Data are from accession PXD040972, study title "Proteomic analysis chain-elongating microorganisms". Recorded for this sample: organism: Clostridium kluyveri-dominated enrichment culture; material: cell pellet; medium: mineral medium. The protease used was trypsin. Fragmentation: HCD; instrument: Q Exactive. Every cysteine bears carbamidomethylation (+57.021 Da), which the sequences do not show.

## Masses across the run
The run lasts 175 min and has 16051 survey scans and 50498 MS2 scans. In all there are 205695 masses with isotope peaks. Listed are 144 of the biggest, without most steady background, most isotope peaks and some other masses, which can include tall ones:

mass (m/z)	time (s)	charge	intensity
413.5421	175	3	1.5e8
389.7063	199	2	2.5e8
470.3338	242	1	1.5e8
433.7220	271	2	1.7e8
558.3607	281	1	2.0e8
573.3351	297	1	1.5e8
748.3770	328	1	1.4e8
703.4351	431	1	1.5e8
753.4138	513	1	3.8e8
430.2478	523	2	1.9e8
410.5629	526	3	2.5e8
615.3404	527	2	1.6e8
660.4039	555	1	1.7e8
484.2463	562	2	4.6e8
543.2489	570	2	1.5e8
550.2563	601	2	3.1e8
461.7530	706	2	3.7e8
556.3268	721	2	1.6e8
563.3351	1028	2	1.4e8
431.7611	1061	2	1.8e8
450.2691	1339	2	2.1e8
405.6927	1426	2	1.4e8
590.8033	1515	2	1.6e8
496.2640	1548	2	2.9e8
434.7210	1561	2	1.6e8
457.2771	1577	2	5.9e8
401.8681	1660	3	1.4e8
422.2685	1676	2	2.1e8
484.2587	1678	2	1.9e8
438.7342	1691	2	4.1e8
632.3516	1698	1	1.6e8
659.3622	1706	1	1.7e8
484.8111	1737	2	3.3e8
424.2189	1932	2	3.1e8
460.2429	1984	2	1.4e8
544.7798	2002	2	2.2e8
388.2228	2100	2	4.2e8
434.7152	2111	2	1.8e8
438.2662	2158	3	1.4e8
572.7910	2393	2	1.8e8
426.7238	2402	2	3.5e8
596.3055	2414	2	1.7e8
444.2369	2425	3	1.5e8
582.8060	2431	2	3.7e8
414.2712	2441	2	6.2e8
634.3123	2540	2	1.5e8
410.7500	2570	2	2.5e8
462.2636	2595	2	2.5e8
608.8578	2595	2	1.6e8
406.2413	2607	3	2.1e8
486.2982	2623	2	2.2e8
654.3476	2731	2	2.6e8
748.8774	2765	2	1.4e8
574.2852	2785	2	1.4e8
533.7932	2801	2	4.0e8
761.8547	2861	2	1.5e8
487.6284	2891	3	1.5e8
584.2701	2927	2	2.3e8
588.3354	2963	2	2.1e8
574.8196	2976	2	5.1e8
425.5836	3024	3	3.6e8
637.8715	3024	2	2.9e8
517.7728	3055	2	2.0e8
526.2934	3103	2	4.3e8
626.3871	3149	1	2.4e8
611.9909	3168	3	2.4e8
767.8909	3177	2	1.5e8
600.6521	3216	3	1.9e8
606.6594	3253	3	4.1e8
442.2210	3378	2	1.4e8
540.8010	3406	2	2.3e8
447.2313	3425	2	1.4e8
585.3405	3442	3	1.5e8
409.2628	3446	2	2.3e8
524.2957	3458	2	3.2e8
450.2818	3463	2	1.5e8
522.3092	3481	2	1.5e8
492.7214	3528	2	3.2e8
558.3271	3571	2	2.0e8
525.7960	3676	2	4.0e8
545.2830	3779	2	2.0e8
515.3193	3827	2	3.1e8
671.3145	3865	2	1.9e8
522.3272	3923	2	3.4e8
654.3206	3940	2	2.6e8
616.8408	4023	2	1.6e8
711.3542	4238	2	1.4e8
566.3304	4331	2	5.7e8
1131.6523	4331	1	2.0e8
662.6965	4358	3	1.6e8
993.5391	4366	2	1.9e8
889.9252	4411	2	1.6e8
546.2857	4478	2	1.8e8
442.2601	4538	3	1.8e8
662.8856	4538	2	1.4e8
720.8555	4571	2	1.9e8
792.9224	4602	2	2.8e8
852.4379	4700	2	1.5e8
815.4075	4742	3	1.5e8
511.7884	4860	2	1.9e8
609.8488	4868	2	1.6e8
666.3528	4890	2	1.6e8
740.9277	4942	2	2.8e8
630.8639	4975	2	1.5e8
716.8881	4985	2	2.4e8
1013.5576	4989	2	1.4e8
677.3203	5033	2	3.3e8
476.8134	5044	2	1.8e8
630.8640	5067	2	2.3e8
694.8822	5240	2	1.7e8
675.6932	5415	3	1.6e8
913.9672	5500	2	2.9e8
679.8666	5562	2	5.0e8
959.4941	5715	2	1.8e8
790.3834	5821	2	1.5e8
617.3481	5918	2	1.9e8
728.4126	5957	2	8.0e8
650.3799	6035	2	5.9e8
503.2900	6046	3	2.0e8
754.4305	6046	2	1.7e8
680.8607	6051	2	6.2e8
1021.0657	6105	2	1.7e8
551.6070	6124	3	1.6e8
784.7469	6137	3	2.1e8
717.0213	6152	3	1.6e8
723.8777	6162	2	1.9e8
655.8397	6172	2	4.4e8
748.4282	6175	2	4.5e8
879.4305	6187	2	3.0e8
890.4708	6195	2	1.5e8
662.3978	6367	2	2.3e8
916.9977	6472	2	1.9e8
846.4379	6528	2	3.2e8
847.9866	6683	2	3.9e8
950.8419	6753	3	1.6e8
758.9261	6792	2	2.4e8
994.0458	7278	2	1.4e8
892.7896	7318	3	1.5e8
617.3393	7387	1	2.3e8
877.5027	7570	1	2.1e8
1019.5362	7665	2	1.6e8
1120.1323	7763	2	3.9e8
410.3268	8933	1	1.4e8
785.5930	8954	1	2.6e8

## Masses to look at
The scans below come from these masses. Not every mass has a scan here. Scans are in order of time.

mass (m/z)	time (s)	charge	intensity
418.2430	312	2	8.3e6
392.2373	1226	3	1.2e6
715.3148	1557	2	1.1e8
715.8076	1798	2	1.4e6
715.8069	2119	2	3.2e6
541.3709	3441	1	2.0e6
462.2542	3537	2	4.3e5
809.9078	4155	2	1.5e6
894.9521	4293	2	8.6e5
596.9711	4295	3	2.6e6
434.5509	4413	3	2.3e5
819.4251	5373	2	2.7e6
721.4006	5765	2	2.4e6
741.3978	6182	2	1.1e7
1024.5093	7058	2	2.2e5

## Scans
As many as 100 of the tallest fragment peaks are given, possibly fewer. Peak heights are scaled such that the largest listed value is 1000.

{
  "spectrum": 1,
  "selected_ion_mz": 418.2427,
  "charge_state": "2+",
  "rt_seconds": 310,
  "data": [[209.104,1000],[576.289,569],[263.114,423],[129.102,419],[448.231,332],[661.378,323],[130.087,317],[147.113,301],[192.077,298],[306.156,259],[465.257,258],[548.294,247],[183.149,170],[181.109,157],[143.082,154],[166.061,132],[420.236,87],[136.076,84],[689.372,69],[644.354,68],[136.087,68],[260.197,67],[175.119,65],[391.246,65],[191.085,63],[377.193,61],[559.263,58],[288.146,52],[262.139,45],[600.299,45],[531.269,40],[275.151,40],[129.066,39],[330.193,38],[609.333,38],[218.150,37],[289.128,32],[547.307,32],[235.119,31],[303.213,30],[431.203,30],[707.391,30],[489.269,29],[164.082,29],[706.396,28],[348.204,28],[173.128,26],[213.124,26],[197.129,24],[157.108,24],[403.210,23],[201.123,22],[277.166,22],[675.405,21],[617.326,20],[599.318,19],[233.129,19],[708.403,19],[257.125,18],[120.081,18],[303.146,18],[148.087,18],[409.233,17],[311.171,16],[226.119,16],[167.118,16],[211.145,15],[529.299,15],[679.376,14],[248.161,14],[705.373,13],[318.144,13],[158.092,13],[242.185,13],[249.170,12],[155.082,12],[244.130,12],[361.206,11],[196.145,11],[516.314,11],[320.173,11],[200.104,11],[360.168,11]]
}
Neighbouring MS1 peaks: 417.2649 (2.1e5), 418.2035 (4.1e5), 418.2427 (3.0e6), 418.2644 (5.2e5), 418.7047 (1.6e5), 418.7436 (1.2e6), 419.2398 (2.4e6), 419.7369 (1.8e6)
Peaks accounted for: [(147.113, "y1 +K"), (260.197, "y2 +I"), (516.314, "y5 +GAQ"), (679.376, "y6 +Y"), (320.173, "b2 +RY"), (377.193, "b3 +G"), (448.231, "b4 +A"), (576.289, "b5 +Q"), (689.372, "b6 +I"), (129.102, "y1-H2O"), (130.087, "y1-NH3"), (242.185, "y2-H2O"), (303.146, "b2-NH3"), (360.168, "b3-NH3"), (431.203, "b4-NH3"), (559.263, "b5-NH3"), (420.236, "a4"), (548.294, "a5"), (661.378, "a6"), (257.125, "internal GAQ"), (136.076, "immonium Y")]
Hits:
#1 RYGAQIK (very high)

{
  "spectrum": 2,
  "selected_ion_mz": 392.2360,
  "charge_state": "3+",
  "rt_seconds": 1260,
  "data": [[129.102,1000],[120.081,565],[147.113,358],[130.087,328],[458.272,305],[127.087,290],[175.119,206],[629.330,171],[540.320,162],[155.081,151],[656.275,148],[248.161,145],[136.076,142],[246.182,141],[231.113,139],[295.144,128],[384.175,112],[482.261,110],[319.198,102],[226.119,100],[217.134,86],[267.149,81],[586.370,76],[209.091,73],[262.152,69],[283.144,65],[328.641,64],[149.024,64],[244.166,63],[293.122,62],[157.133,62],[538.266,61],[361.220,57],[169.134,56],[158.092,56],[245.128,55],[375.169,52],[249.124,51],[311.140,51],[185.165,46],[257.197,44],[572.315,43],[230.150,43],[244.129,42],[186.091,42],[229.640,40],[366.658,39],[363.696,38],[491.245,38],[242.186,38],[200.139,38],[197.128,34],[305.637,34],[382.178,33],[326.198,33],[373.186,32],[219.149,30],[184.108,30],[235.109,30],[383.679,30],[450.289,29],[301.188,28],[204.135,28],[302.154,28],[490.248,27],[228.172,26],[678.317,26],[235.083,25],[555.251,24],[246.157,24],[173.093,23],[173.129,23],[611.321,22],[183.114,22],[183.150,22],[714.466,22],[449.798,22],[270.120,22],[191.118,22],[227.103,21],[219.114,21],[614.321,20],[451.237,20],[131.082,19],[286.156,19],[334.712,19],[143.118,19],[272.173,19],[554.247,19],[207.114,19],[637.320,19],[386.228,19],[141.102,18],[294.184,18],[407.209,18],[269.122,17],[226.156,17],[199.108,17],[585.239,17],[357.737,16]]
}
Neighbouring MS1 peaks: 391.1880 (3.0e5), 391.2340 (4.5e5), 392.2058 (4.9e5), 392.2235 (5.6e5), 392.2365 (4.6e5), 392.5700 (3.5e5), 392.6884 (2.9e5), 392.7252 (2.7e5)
Peaks accounted for: [(175.119, "y1 +R"), (262.152, "y2 +S"), (361.220, "y3 +V"), (458.272, "y4 +P"), (229.640, "y4^2"), (586.370, "y5 +K"), (714.466, "y6 +K"), (357.737, "y6^2"), (449.798, "y8^2 +AL"), (158.092, "y1-NH3"), (245.128, "y2-NH3"), (572.315, "b5-NH3"), (249.124, "a2"), (120.081, "immonium F")]
Hits:
#1 EFALKKPVSR (high)

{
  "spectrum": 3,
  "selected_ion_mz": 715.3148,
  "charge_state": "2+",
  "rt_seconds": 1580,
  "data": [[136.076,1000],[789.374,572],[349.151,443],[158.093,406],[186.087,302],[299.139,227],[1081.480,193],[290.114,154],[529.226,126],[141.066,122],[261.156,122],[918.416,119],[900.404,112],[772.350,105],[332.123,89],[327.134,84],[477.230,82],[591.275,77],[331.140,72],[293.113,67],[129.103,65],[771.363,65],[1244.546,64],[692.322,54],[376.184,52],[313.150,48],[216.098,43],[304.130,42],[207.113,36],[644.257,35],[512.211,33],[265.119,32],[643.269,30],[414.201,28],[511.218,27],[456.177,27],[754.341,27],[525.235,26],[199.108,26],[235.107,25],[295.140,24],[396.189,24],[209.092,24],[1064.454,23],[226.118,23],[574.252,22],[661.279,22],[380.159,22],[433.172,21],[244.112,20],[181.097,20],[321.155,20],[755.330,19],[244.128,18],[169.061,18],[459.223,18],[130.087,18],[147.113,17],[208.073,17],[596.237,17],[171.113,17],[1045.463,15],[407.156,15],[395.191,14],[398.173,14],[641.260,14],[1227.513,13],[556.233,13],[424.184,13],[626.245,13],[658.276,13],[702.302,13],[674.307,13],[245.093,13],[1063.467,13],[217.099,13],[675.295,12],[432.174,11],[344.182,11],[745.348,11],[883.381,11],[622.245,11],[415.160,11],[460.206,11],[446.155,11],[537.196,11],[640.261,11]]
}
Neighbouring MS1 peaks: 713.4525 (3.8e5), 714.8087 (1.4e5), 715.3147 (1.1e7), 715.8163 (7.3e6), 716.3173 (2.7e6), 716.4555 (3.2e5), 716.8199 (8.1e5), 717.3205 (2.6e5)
Peaks accounted for: [(147.113, "y1 +K"), (261.156, "y2 +N"), (376.184, "y3 +D"), (477.230, "y4 +T"), (591.275, "y5 +N"), (692.322, "y6 +T"), (789.374, "y7 +P"), (395.191, "y7^2"), (918.416, "y8 +E"), (1081.480, "y9 +Y"), (1244.546, "y10 +Y"), (186.087, "b2 +NA"), (349.151, "b3 +Y"), (512.211, "b4 +Y"), (641.260, "b5 +E"), (129.103, "y1-H2O"), (130.087, "y1-NH3"), (244.128, "y2-NH3"), (459.223, "y4-H2O"), (460.206, "y4-NH3"), (574.252, "y5-NH3"), (674.307, "y6-H2O"), (675.295, "y6-NH3"), (771.363, "y7-H2O"), (772.350, "y7-NH3"), (900.404, "y8-H2O"), (1063.467, "y9-H2O"), (1064.454, "y9-NH3"), (1227.513, "y10-NH3"), (169.061, "b2-NH3"), (331.140, "b3-H2O"), (332.123, "b3-NH3"), (158.093, "a2"), (321.155, "a3"), (171.113, "internal PT-CO"), (181.097, "internal PT-H2O"), (199.108, "internal PT"), (207.113, "internal AY-CO"), (216.098, "internal TN"), (235.107, "internal AY"), (265.119, "internal YE-CO"), (293.113, "internal YE"), (295.140, "internal PTN-H2O"), (299.139, "internal YY-CO"), (313.150, "internal PTN"), (327.134, "internal YY"), (398.173, "internal AYY"), (414.201, "internal PTNT"), (432.174, "internal TNTD"), (456.177, "internal YYE"), (529.226, "internal PTNTD"), (643.269, "internal PTNTDN"), (136.076, "immonium Y"), (217.099, "internal TN+i")]
Hits:
#1 NAYYEPTNTDNK (very high)

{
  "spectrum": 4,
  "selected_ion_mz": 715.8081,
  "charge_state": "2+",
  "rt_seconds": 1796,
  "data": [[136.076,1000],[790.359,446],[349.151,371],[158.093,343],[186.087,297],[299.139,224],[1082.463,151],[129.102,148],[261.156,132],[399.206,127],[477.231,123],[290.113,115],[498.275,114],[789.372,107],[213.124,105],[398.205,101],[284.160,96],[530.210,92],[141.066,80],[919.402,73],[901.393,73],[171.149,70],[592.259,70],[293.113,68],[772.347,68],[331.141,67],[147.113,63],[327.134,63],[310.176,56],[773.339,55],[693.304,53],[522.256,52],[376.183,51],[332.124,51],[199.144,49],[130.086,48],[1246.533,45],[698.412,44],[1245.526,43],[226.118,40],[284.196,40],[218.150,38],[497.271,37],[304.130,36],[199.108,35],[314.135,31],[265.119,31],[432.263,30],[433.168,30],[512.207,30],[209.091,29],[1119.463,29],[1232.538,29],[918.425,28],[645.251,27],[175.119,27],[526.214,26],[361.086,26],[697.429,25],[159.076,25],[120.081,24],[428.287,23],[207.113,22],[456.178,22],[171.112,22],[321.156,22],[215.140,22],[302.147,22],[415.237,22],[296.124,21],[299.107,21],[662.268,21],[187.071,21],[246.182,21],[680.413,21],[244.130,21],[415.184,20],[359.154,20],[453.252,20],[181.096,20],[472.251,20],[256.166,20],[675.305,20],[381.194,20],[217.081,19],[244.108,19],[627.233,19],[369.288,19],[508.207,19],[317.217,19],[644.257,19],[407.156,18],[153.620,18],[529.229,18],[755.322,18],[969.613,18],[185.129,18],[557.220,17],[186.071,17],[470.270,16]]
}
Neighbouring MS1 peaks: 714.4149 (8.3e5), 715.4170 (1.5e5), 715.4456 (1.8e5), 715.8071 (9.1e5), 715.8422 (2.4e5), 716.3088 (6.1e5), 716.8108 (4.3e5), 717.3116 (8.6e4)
Relative to scan 3, this peptide measures about 0.99 Da heavier. The peaks in common include scan 3's b2, b3, y1, y2, y3 and y4. Shifted by that mass: that scan's y5 to 592.259, y6 to 693.304, y7 to 790.359, y8 to 919.402, y9 to 1082.463.
Peaks accounted for: [(147.113, "y1 +K"), (261.156, "y2 +N"), (376.183, "y3 +D"), (477.231, "y4 +T"), (592.259, "y5 +N[+0.9840]"), (693.304, "y6 +T"), (790.359, "y7 +P"), (919.402, "y8 +E"), (1082.463, "y9 +Y"), (1245.526, "y10 +Y"), (186.087, "b2 +NA"), (349.151, "b3 +Y"), (129.102, "y1-H2O"), (130.086, "y1-NH3"), (244.130, "y2-NH3"), (359.154, "y3-NH3"), (772.347, "y7-H2O"), (773.339, "y7-NH3"), (901.393, "y8-H2O"), (331.141, "b3-H2O"), (332.124, "b3-NH3"), (158.093, "a2"), (321.156, "a3"), (171.112, "internal PT-CO"), (181.096, "internal PT-H2O"), (199.108, "internal PT"), (217.081, "internal TN[+0.9840]"), (265.119, "internal YE-CO"), (293.113, "internal YE"), (296.124, "internal PTN[+0.9840]-H2O"), (299.139, "internal YY-CO"), (314.135, "internal PTN[+0.9840]"), (327.134, "internal YY"), (415.184, "internal PTN[+0.9840]T"), (456.178, "internal YYE"), (530.210, "internal PTN[+0.9840]TD"), (644.257, "internal PTN[+0.9840]TDN"), (136.076, "immonium Y"), (1246.533, "y10+i")]
Hits:
#1 NAYYEPTN[+0.9840]TDNK (very high)

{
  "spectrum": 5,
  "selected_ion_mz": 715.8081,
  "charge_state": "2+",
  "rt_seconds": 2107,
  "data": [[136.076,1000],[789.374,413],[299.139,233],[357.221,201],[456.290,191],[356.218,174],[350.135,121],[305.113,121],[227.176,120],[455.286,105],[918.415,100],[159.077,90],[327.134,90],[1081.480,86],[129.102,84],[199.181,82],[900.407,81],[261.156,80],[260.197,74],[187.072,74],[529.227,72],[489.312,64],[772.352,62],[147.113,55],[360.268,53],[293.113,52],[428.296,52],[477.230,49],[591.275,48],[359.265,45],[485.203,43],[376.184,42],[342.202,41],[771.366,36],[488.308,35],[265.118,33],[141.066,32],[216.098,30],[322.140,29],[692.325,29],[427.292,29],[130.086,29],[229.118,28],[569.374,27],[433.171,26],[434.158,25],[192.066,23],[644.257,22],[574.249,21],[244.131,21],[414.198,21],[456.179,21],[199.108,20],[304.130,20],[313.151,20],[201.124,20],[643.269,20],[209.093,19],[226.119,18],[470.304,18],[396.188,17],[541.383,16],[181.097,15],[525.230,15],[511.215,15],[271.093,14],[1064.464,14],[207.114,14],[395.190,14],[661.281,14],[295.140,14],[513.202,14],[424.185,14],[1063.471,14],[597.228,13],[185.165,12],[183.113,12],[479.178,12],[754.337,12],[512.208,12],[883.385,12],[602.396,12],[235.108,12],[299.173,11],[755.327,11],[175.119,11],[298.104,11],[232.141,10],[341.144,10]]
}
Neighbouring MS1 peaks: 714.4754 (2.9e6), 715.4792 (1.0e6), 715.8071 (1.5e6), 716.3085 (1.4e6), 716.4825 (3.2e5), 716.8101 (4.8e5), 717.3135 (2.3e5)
Same precursor as scan 4, but 5 min later. A modification may sit on another residue here, which would move the fragments between the two sites. The peaks in common include scan 4's y1, y2, y3 and y4.
Peaks accounted for: [(147.113, "y1 +K"), (261.156, "y2 +N"), (376.184, "y3 +D"), (477.230, "y4 +T"), (591.275, "y5 +N"), (692.325, "y6 +T"), (789.374, "y7 +P"), (395.190, "y7^2"), (918.415, "y8 +E"), (1081.480, "y9 +Y"), (187.072, "b2 +N[+0.9840]A"), (350.135, "b3 +Y"), (513.202, "b4 +Y"), (129.102, "y1-H2O"), (130.086, "y1-NH3"), (244.131, "y2-NH3"), (574.249, "y5-NH3"), (771.366, "y7-H2O"), (772.352, "y7-NH3"), (900.407, "y8-H2O"), (1063.471, "y9-H2O"), (159.077, "a2"), (322.140, "a3"), (485.203, "a4"), (181.097, "internal PT-H2O"), (199.108, "internal PT"), (207.114, "internal AY-CO"), (216.098, "internal TN"), (235.108, "internal AY"), (265.118, "internal YE-CO"), (293.113, "internal YE"), (295.140, "internal PTN-H2O"), (299.139, "internal YY-CO"), (313.151, "internal PTN"), (327.134, "internal YY"), (414.198, "internal PTNT"), (456.179, "internal YYE"), (529.227, "internal PTNTD"), (643.269, "internal PTNTDN"), (136.076, "immonium Y")]
Hits:
#1 N[+0.9840]AYYEPTNTDNK (very high)

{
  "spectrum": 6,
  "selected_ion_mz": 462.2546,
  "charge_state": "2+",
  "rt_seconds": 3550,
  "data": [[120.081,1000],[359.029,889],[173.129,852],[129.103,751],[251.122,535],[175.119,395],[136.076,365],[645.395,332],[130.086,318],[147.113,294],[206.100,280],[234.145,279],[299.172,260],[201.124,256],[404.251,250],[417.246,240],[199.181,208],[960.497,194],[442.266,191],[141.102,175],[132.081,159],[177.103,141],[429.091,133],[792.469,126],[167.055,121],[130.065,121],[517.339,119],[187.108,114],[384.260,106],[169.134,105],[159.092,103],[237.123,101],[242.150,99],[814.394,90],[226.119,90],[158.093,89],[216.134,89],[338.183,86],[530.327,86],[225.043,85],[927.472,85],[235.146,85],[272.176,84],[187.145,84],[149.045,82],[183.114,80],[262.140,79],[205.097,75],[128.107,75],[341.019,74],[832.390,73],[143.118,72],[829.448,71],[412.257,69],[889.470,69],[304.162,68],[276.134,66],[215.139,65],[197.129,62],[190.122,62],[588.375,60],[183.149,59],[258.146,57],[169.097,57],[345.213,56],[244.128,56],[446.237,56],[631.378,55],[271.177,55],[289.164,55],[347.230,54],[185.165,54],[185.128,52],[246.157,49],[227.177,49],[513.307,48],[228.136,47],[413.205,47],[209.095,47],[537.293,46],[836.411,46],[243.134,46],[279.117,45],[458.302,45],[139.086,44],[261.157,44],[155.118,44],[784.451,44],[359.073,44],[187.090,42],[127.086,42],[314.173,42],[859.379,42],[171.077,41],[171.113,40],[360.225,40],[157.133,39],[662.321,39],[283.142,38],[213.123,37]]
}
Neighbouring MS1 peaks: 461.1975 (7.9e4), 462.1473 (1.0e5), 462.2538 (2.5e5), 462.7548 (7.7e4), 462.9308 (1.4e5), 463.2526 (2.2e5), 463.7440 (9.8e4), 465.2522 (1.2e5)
Peaks accounted for: [(147.113, "y1 +K"), (234.145, "y2 +S"), (347.230, "y3 +I"), (404.251, "y4 +G"), (517.339, "y5 +I"), (588.375, "y6 +A"), (645.395, "y7 +G"), (792.469, "y8 +F"), (279.117, "b2 +MF"), (129.103, "y1-H2O"), (130.086, "y1-NH3"), (216.134, "y2-H2O"), (251.122, "a2"), (242.150, "internal GAI"), (258.146, "internal GIS"), (276.134, "internal FGA"), (299.172, "internal GAIG"), (120.081, "immonium F")]
Hits:
#1 MFGAIGISK (very high)

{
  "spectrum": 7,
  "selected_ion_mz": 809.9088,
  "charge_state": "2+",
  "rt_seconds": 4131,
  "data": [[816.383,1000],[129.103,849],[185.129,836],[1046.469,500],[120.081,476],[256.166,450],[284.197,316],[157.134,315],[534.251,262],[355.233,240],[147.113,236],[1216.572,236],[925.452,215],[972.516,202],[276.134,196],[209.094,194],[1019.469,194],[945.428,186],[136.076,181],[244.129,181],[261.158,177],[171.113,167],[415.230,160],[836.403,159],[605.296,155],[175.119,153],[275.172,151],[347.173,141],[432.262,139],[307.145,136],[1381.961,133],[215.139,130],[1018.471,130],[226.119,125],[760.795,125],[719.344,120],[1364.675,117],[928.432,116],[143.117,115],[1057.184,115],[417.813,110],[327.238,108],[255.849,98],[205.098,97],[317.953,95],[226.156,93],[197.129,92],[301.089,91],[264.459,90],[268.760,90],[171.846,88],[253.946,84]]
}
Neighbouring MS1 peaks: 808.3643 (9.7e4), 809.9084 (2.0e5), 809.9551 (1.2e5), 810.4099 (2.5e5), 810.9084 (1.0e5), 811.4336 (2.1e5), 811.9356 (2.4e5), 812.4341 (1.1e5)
Peaks accounted for: [(147.113, "y1 +K"), (275.172, "y3 +AG"), (534.251, "y6 +GSD"), (605.296, "y7 +A"), (719.344, "y8 +N"), (816.383, "y9 +P"), (945.428, "y10 +E"), (1046.469, "y11 +T"), (1216.572, "y13 +GL"), (185.129, "b2 +IA"), (256.166, "b3 +A"), (129.103, "y1-H2O"), (157.134, "a2"), (143.117, "internal GL-CO"), (171.113, "internal GL"), (197.129, "internal LT-H2O"), (205.098, "internal FG"), (215.139, "internal LT"), (276.134, "internal AFG"), (347.173, "internal AAFG"), (120.081, "immonium F")]
Hits:
#1 IAAFGLTEPNAGSDAGK (very high)

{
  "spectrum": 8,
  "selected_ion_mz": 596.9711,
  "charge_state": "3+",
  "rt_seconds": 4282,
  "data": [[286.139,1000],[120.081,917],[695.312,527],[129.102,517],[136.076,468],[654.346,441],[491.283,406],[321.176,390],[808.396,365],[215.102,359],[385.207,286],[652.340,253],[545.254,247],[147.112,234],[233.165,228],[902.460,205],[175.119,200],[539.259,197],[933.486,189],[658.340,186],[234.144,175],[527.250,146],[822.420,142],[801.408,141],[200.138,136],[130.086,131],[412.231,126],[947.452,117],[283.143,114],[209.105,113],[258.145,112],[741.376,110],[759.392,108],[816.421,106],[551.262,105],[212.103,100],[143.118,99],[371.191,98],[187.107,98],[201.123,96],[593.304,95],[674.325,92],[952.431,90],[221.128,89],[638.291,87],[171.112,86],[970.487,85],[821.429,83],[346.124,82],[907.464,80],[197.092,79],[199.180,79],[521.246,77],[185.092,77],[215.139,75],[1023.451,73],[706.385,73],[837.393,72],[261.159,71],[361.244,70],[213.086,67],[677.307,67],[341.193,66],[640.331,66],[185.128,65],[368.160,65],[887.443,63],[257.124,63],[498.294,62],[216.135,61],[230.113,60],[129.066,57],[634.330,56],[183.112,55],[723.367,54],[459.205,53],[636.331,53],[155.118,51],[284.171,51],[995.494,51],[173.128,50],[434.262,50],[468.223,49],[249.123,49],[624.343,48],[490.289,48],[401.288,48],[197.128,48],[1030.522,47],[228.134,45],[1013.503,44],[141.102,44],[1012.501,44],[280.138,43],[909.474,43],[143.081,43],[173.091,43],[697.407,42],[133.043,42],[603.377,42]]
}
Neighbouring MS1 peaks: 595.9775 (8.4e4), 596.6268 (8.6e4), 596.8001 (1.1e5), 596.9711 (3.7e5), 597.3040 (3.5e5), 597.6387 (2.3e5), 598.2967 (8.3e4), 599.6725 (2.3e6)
Peaks accounted for: [(147.112, "y1 +K"), (234.144, "y2 +S"), (321.176, "y3 +S"), (434.262, "y4 +I"), (491.283, "y5 +G"), (654.346, "y6 +Y"), (801.408, "y7 +F"), (902.460, "y8 +T"), (1030.522, "y9 +Q"), (200.138, "b2 +KA"), (545.254, "b5 +TED"), (658.340, "b6 +L"), (759.392, "b7 +T"), (887.443, "b8 +Q"), (129.102, "y1-H2O"), (130.086, "y1-NH3"), (216.135, "y2-H2O"), (636.331, "y6-H2O"), (1012.501, "y9-H2O"), (1013.503, "y9-NH3"), (183.112, "b2-NH3"), (527.250, "b5-H2O"), (640.331, "b6-H2O"), (741.376, "b7-H2O"), (371.191, "b7-H2O^2"), (970.487, "b9-H2O"), (258.145, "internal GIS"), (346.124, "internal TED"), (368.160, "internal FYG"), (459.205, "internal TEDL"), (120.081, "immonium F"), (136.076, "immonium Y")]
Hits:
#1 KATEDLTQTFYGISSK (very high)

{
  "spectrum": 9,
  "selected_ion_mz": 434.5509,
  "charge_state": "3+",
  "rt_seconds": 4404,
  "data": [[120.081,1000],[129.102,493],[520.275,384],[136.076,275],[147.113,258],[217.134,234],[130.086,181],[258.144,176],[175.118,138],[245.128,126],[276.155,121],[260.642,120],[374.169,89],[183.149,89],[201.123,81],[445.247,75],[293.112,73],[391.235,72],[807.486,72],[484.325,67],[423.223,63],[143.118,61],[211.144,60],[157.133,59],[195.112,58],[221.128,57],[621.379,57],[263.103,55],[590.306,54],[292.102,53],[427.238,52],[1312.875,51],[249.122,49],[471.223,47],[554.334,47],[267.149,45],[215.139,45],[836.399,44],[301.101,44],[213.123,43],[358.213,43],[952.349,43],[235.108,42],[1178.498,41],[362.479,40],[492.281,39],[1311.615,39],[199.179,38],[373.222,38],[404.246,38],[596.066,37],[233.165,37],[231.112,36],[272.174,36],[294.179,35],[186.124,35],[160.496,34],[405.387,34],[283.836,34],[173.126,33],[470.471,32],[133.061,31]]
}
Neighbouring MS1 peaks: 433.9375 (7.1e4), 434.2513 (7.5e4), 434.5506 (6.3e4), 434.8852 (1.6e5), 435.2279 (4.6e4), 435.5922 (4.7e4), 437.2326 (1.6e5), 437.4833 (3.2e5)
Peaks accounted for: [(147.113, "y1 +K"), (276.155, "y2 +E"), (423.223, "y3 +F"), (391.235, "b3 +KVY"), (520.275, "b4 +E"), (260.642, "b4^2"), (129.102, "y1-H2O"), (130.086, "y1-NH3"), (258.144, "y2-H2O"), (211.144, "b2-NH3"), (373.222, "b3-H2O"), (492.281, "a4"), (217.134, "internal PF-CO"), (235.108, "internal FD-CO"), (245.128, "internal PF"), (263.103, "internal FD"), (293.112, "internal YE"), (374.169, "internal PFE"), (120.081, "immonium F"), (136.076, "immonium Y")]
Hits:
#1 KVYEFDPFEK (very high)

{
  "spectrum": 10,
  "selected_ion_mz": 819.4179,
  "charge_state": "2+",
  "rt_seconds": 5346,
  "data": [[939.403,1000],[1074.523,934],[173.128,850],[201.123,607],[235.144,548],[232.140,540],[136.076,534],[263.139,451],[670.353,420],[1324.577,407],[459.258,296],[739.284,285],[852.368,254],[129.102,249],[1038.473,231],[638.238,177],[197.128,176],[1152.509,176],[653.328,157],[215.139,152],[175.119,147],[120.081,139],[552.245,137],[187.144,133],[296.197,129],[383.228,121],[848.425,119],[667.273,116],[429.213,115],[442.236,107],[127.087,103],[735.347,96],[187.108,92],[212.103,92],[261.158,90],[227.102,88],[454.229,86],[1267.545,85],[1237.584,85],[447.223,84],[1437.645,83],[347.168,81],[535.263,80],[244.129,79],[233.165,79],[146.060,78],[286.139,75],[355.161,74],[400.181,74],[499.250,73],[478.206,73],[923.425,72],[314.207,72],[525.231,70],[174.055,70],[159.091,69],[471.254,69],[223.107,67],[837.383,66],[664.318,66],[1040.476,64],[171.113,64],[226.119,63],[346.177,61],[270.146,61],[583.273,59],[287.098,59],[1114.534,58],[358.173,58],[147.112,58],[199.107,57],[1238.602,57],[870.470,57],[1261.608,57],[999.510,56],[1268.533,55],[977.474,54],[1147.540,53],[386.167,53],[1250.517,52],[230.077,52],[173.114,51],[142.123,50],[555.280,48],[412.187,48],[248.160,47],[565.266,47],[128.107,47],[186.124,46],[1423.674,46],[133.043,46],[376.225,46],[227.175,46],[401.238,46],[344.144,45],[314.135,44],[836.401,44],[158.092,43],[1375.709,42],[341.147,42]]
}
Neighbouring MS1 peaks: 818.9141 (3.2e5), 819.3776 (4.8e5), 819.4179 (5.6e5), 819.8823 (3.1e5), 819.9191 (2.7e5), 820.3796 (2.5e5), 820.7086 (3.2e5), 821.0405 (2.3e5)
Peaks accounted for: [(175.119, "y1 +R"), (535.263, "y4 +MQT"), (664.318, "y5 +E"), (735.347, "y6 +A"), (848.425, "y7 +I"), (977.474, "y8 +E"), (1074.523, "y9 +P"), (1237.584, "y10 +Y"), (1423.674, "y12 +VS"), (215.139, "b2 +LT"), (314.207, "b3 +V"), (401.238, "b4 +S"), (158.092, "y1-NH3"), (197.128, "b2-H2O"), (296.197, "b3-H2O"), (383.228, "b4-H2O"), (187.144, "a2"), (447.223, "internal VSYP"), (136.076, "immonium Y")]
Hits:
#1 LTVSYPEIAEMQTR (very high)

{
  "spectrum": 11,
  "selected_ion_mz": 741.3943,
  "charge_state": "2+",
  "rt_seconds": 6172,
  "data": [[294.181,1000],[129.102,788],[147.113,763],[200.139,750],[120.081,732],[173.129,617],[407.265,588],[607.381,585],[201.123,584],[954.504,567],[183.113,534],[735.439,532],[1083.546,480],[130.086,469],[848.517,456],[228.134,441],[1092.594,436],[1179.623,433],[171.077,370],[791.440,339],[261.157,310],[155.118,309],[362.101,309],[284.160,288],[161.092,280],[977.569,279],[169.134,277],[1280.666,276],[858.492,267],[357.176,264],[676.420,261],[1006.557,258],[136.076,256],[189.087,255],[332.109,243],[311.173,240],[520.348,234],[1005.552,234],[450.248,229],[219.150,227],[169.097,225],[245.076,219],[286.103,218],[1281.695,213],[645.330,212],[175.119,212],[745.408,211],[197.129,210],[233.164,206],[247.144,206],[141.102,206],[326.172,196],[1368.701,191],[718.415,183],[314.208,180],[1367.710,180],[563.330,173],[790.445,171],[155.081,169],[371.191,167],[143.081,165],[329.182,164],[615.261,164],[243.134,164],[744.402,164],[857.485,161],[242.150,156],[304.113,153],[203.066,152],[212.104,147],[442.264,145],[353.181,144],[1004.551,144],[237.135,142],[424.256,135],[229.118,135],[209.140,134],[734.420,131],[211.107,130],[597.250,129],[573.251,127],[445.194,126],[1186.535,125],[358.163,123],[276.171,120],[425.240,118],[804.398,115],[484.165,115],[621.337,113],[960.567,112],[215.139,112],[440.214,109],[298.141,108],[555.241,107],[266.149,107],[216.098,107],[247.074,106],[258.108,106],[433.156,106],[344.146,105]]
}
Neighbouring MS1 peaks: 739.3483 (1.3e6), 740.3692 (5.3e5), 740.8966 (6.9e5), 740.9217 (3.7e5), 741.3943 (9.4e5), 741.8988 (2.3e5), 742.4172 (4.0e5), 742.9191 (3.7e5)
Peaks accounted for: [(147.113, "y1 +K"), (294.181, "y2 +F"), (407.265, "y3 +I"), (520.348, "y4 +I"), (607.381, "y5 +S"), (735.439, "y6 +Q"), (848.517, "y7 +L"), (977.569, "y8 +E"), (1092.594, "y9 +D"), (1179.623, "y10 +S"), (1280.666, "y11 +T"), (1367.710, "y12 +S"), (201.123, "b2 +IS"), (129.102, "y1-H2O"), (130.086, "y1-NH3"), (276.171, "y2-H2O"), (718.415, "y6-NH3"), (183.113, "b2-H2O"), (284.160, "b3-H2O"), (371.191, "b4-H2O"), (615.261, "b6-H2O"), (173.129, "a2"), (286.103, "internal TSD-H2O"), (304.113, "internal TSD"), (311.173, "internal LQS-H2O"), (314.208, "internal SII"), (329.182, "internal LQS"), (332.109, "internal SDE"), (358.163, "internal DEL"), (433.156, "internal TSDE"), (442.264, "internal LQSI"), (445.194, "internal SDEL"), (120.081, "immonium F")]
Hits:
#1 ISTSDELQSIIFK picked at isotope +1 (high)

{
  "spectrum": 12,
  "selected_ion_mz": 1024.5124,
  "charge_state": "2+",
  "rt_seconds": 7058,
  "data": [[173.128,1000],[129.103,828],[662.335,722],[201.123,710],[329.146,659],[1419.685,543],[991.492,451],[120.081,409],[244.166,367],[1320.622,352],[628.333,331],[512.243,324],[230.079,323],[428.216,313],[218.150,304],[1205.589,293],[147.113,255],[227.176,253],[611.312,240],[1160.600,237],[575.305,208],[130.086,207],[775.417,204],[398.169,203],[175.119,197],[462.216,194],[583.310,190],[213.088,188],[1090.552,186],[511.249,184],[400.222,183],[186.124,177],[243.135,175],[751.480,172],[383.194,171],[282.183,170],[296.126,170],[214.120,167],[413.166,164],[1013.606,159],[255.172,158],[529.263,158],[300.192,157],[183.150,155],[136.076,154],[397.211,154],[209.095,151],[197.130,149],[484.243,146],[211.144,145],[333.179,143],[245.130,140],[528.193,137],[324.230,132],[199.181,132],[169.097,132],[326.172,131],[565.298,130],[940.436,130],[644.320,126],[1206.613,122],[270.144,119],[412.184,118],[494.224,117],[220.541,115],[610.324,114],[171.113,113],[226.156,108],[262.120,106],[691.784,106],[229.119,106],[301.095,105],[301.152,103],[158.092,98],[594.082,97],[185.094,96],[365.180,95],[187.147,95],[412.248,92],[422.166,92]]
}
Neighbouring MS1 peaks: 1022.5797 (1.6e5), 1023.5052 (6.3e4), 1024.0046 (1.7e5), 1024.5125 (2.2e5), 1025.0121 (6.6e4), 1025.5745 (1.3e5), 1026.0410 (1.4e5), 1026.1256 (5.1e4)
Peaks accounted for: [(147.113, "y1 +K"), (218.150, "y2 +A"), (333.179, "y3 +D"), (462.216, "y4 +E"), (575.305, "y5 +L"), (662.335, "y6 +S"), (775.417, "y7 +I"), (991.492, "y9 +SE"), (1090.552, "y10 +V"), (1205.589, "y11 +D"), (1320.622, "y12 +D"), (1419.685, "y13 +V"), (201.123, "b2 +SI"), (300.192, "b3 +V"), (529.263, "b5 +DN"), (628.333, "b6 +V"), (129.103, "y1-H2O"), (130.086, "y1-NH3"), (644.320, "y6-H2O"), (282.183, "b3-H2O"), (397.211, "b4-H2O"), (511.249, "b5-H2O"), (512.243, "b5-NH3"), (610.324, "b6-H2O"), (611.312, "b6-NH3"), (940.436, "b9-NH3"), (173.128, "a2"), (186.124, "internal NV-CO"), (214.120, "internal NV"), (230.079, "internal DN"), (243.135, "internal EI"), (329.146, "internal VDN"), (428.216, "internal VDNV")]
Hits:
#1 SIVDNVVDDVSEISLEDAK picked at isotope +1 (very high)

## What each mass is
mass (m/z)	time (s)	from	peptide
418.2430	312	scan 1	RYGAQIK
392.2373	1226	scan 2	EFALKKPVSR
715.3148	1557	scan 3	NAYYEPTNTDNK
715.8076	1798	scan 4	NAYYEPTN[+0.9840]TDNK
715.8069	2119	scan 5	N[+0.9840]AYYEPTNTDNK
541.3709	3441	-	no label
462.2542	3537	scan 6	MFGAIGISK
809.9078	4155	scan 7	IAAFGLTEPNAGSDAGK
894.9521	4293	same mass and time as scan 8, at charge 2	KATEDLTQTFYGISSK
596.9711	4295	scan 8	KATEDLTQTFYGISSK
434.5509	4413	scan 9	KVYEFDPFEK
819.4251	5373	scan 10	LTVSYPEIAEMQTR
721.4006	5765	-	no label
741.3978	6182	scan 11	ISTSDELQSIIFK picked at isotope +1
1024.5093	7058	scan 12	SIVDNVVDDVSEISLEDAK picked at isotope +1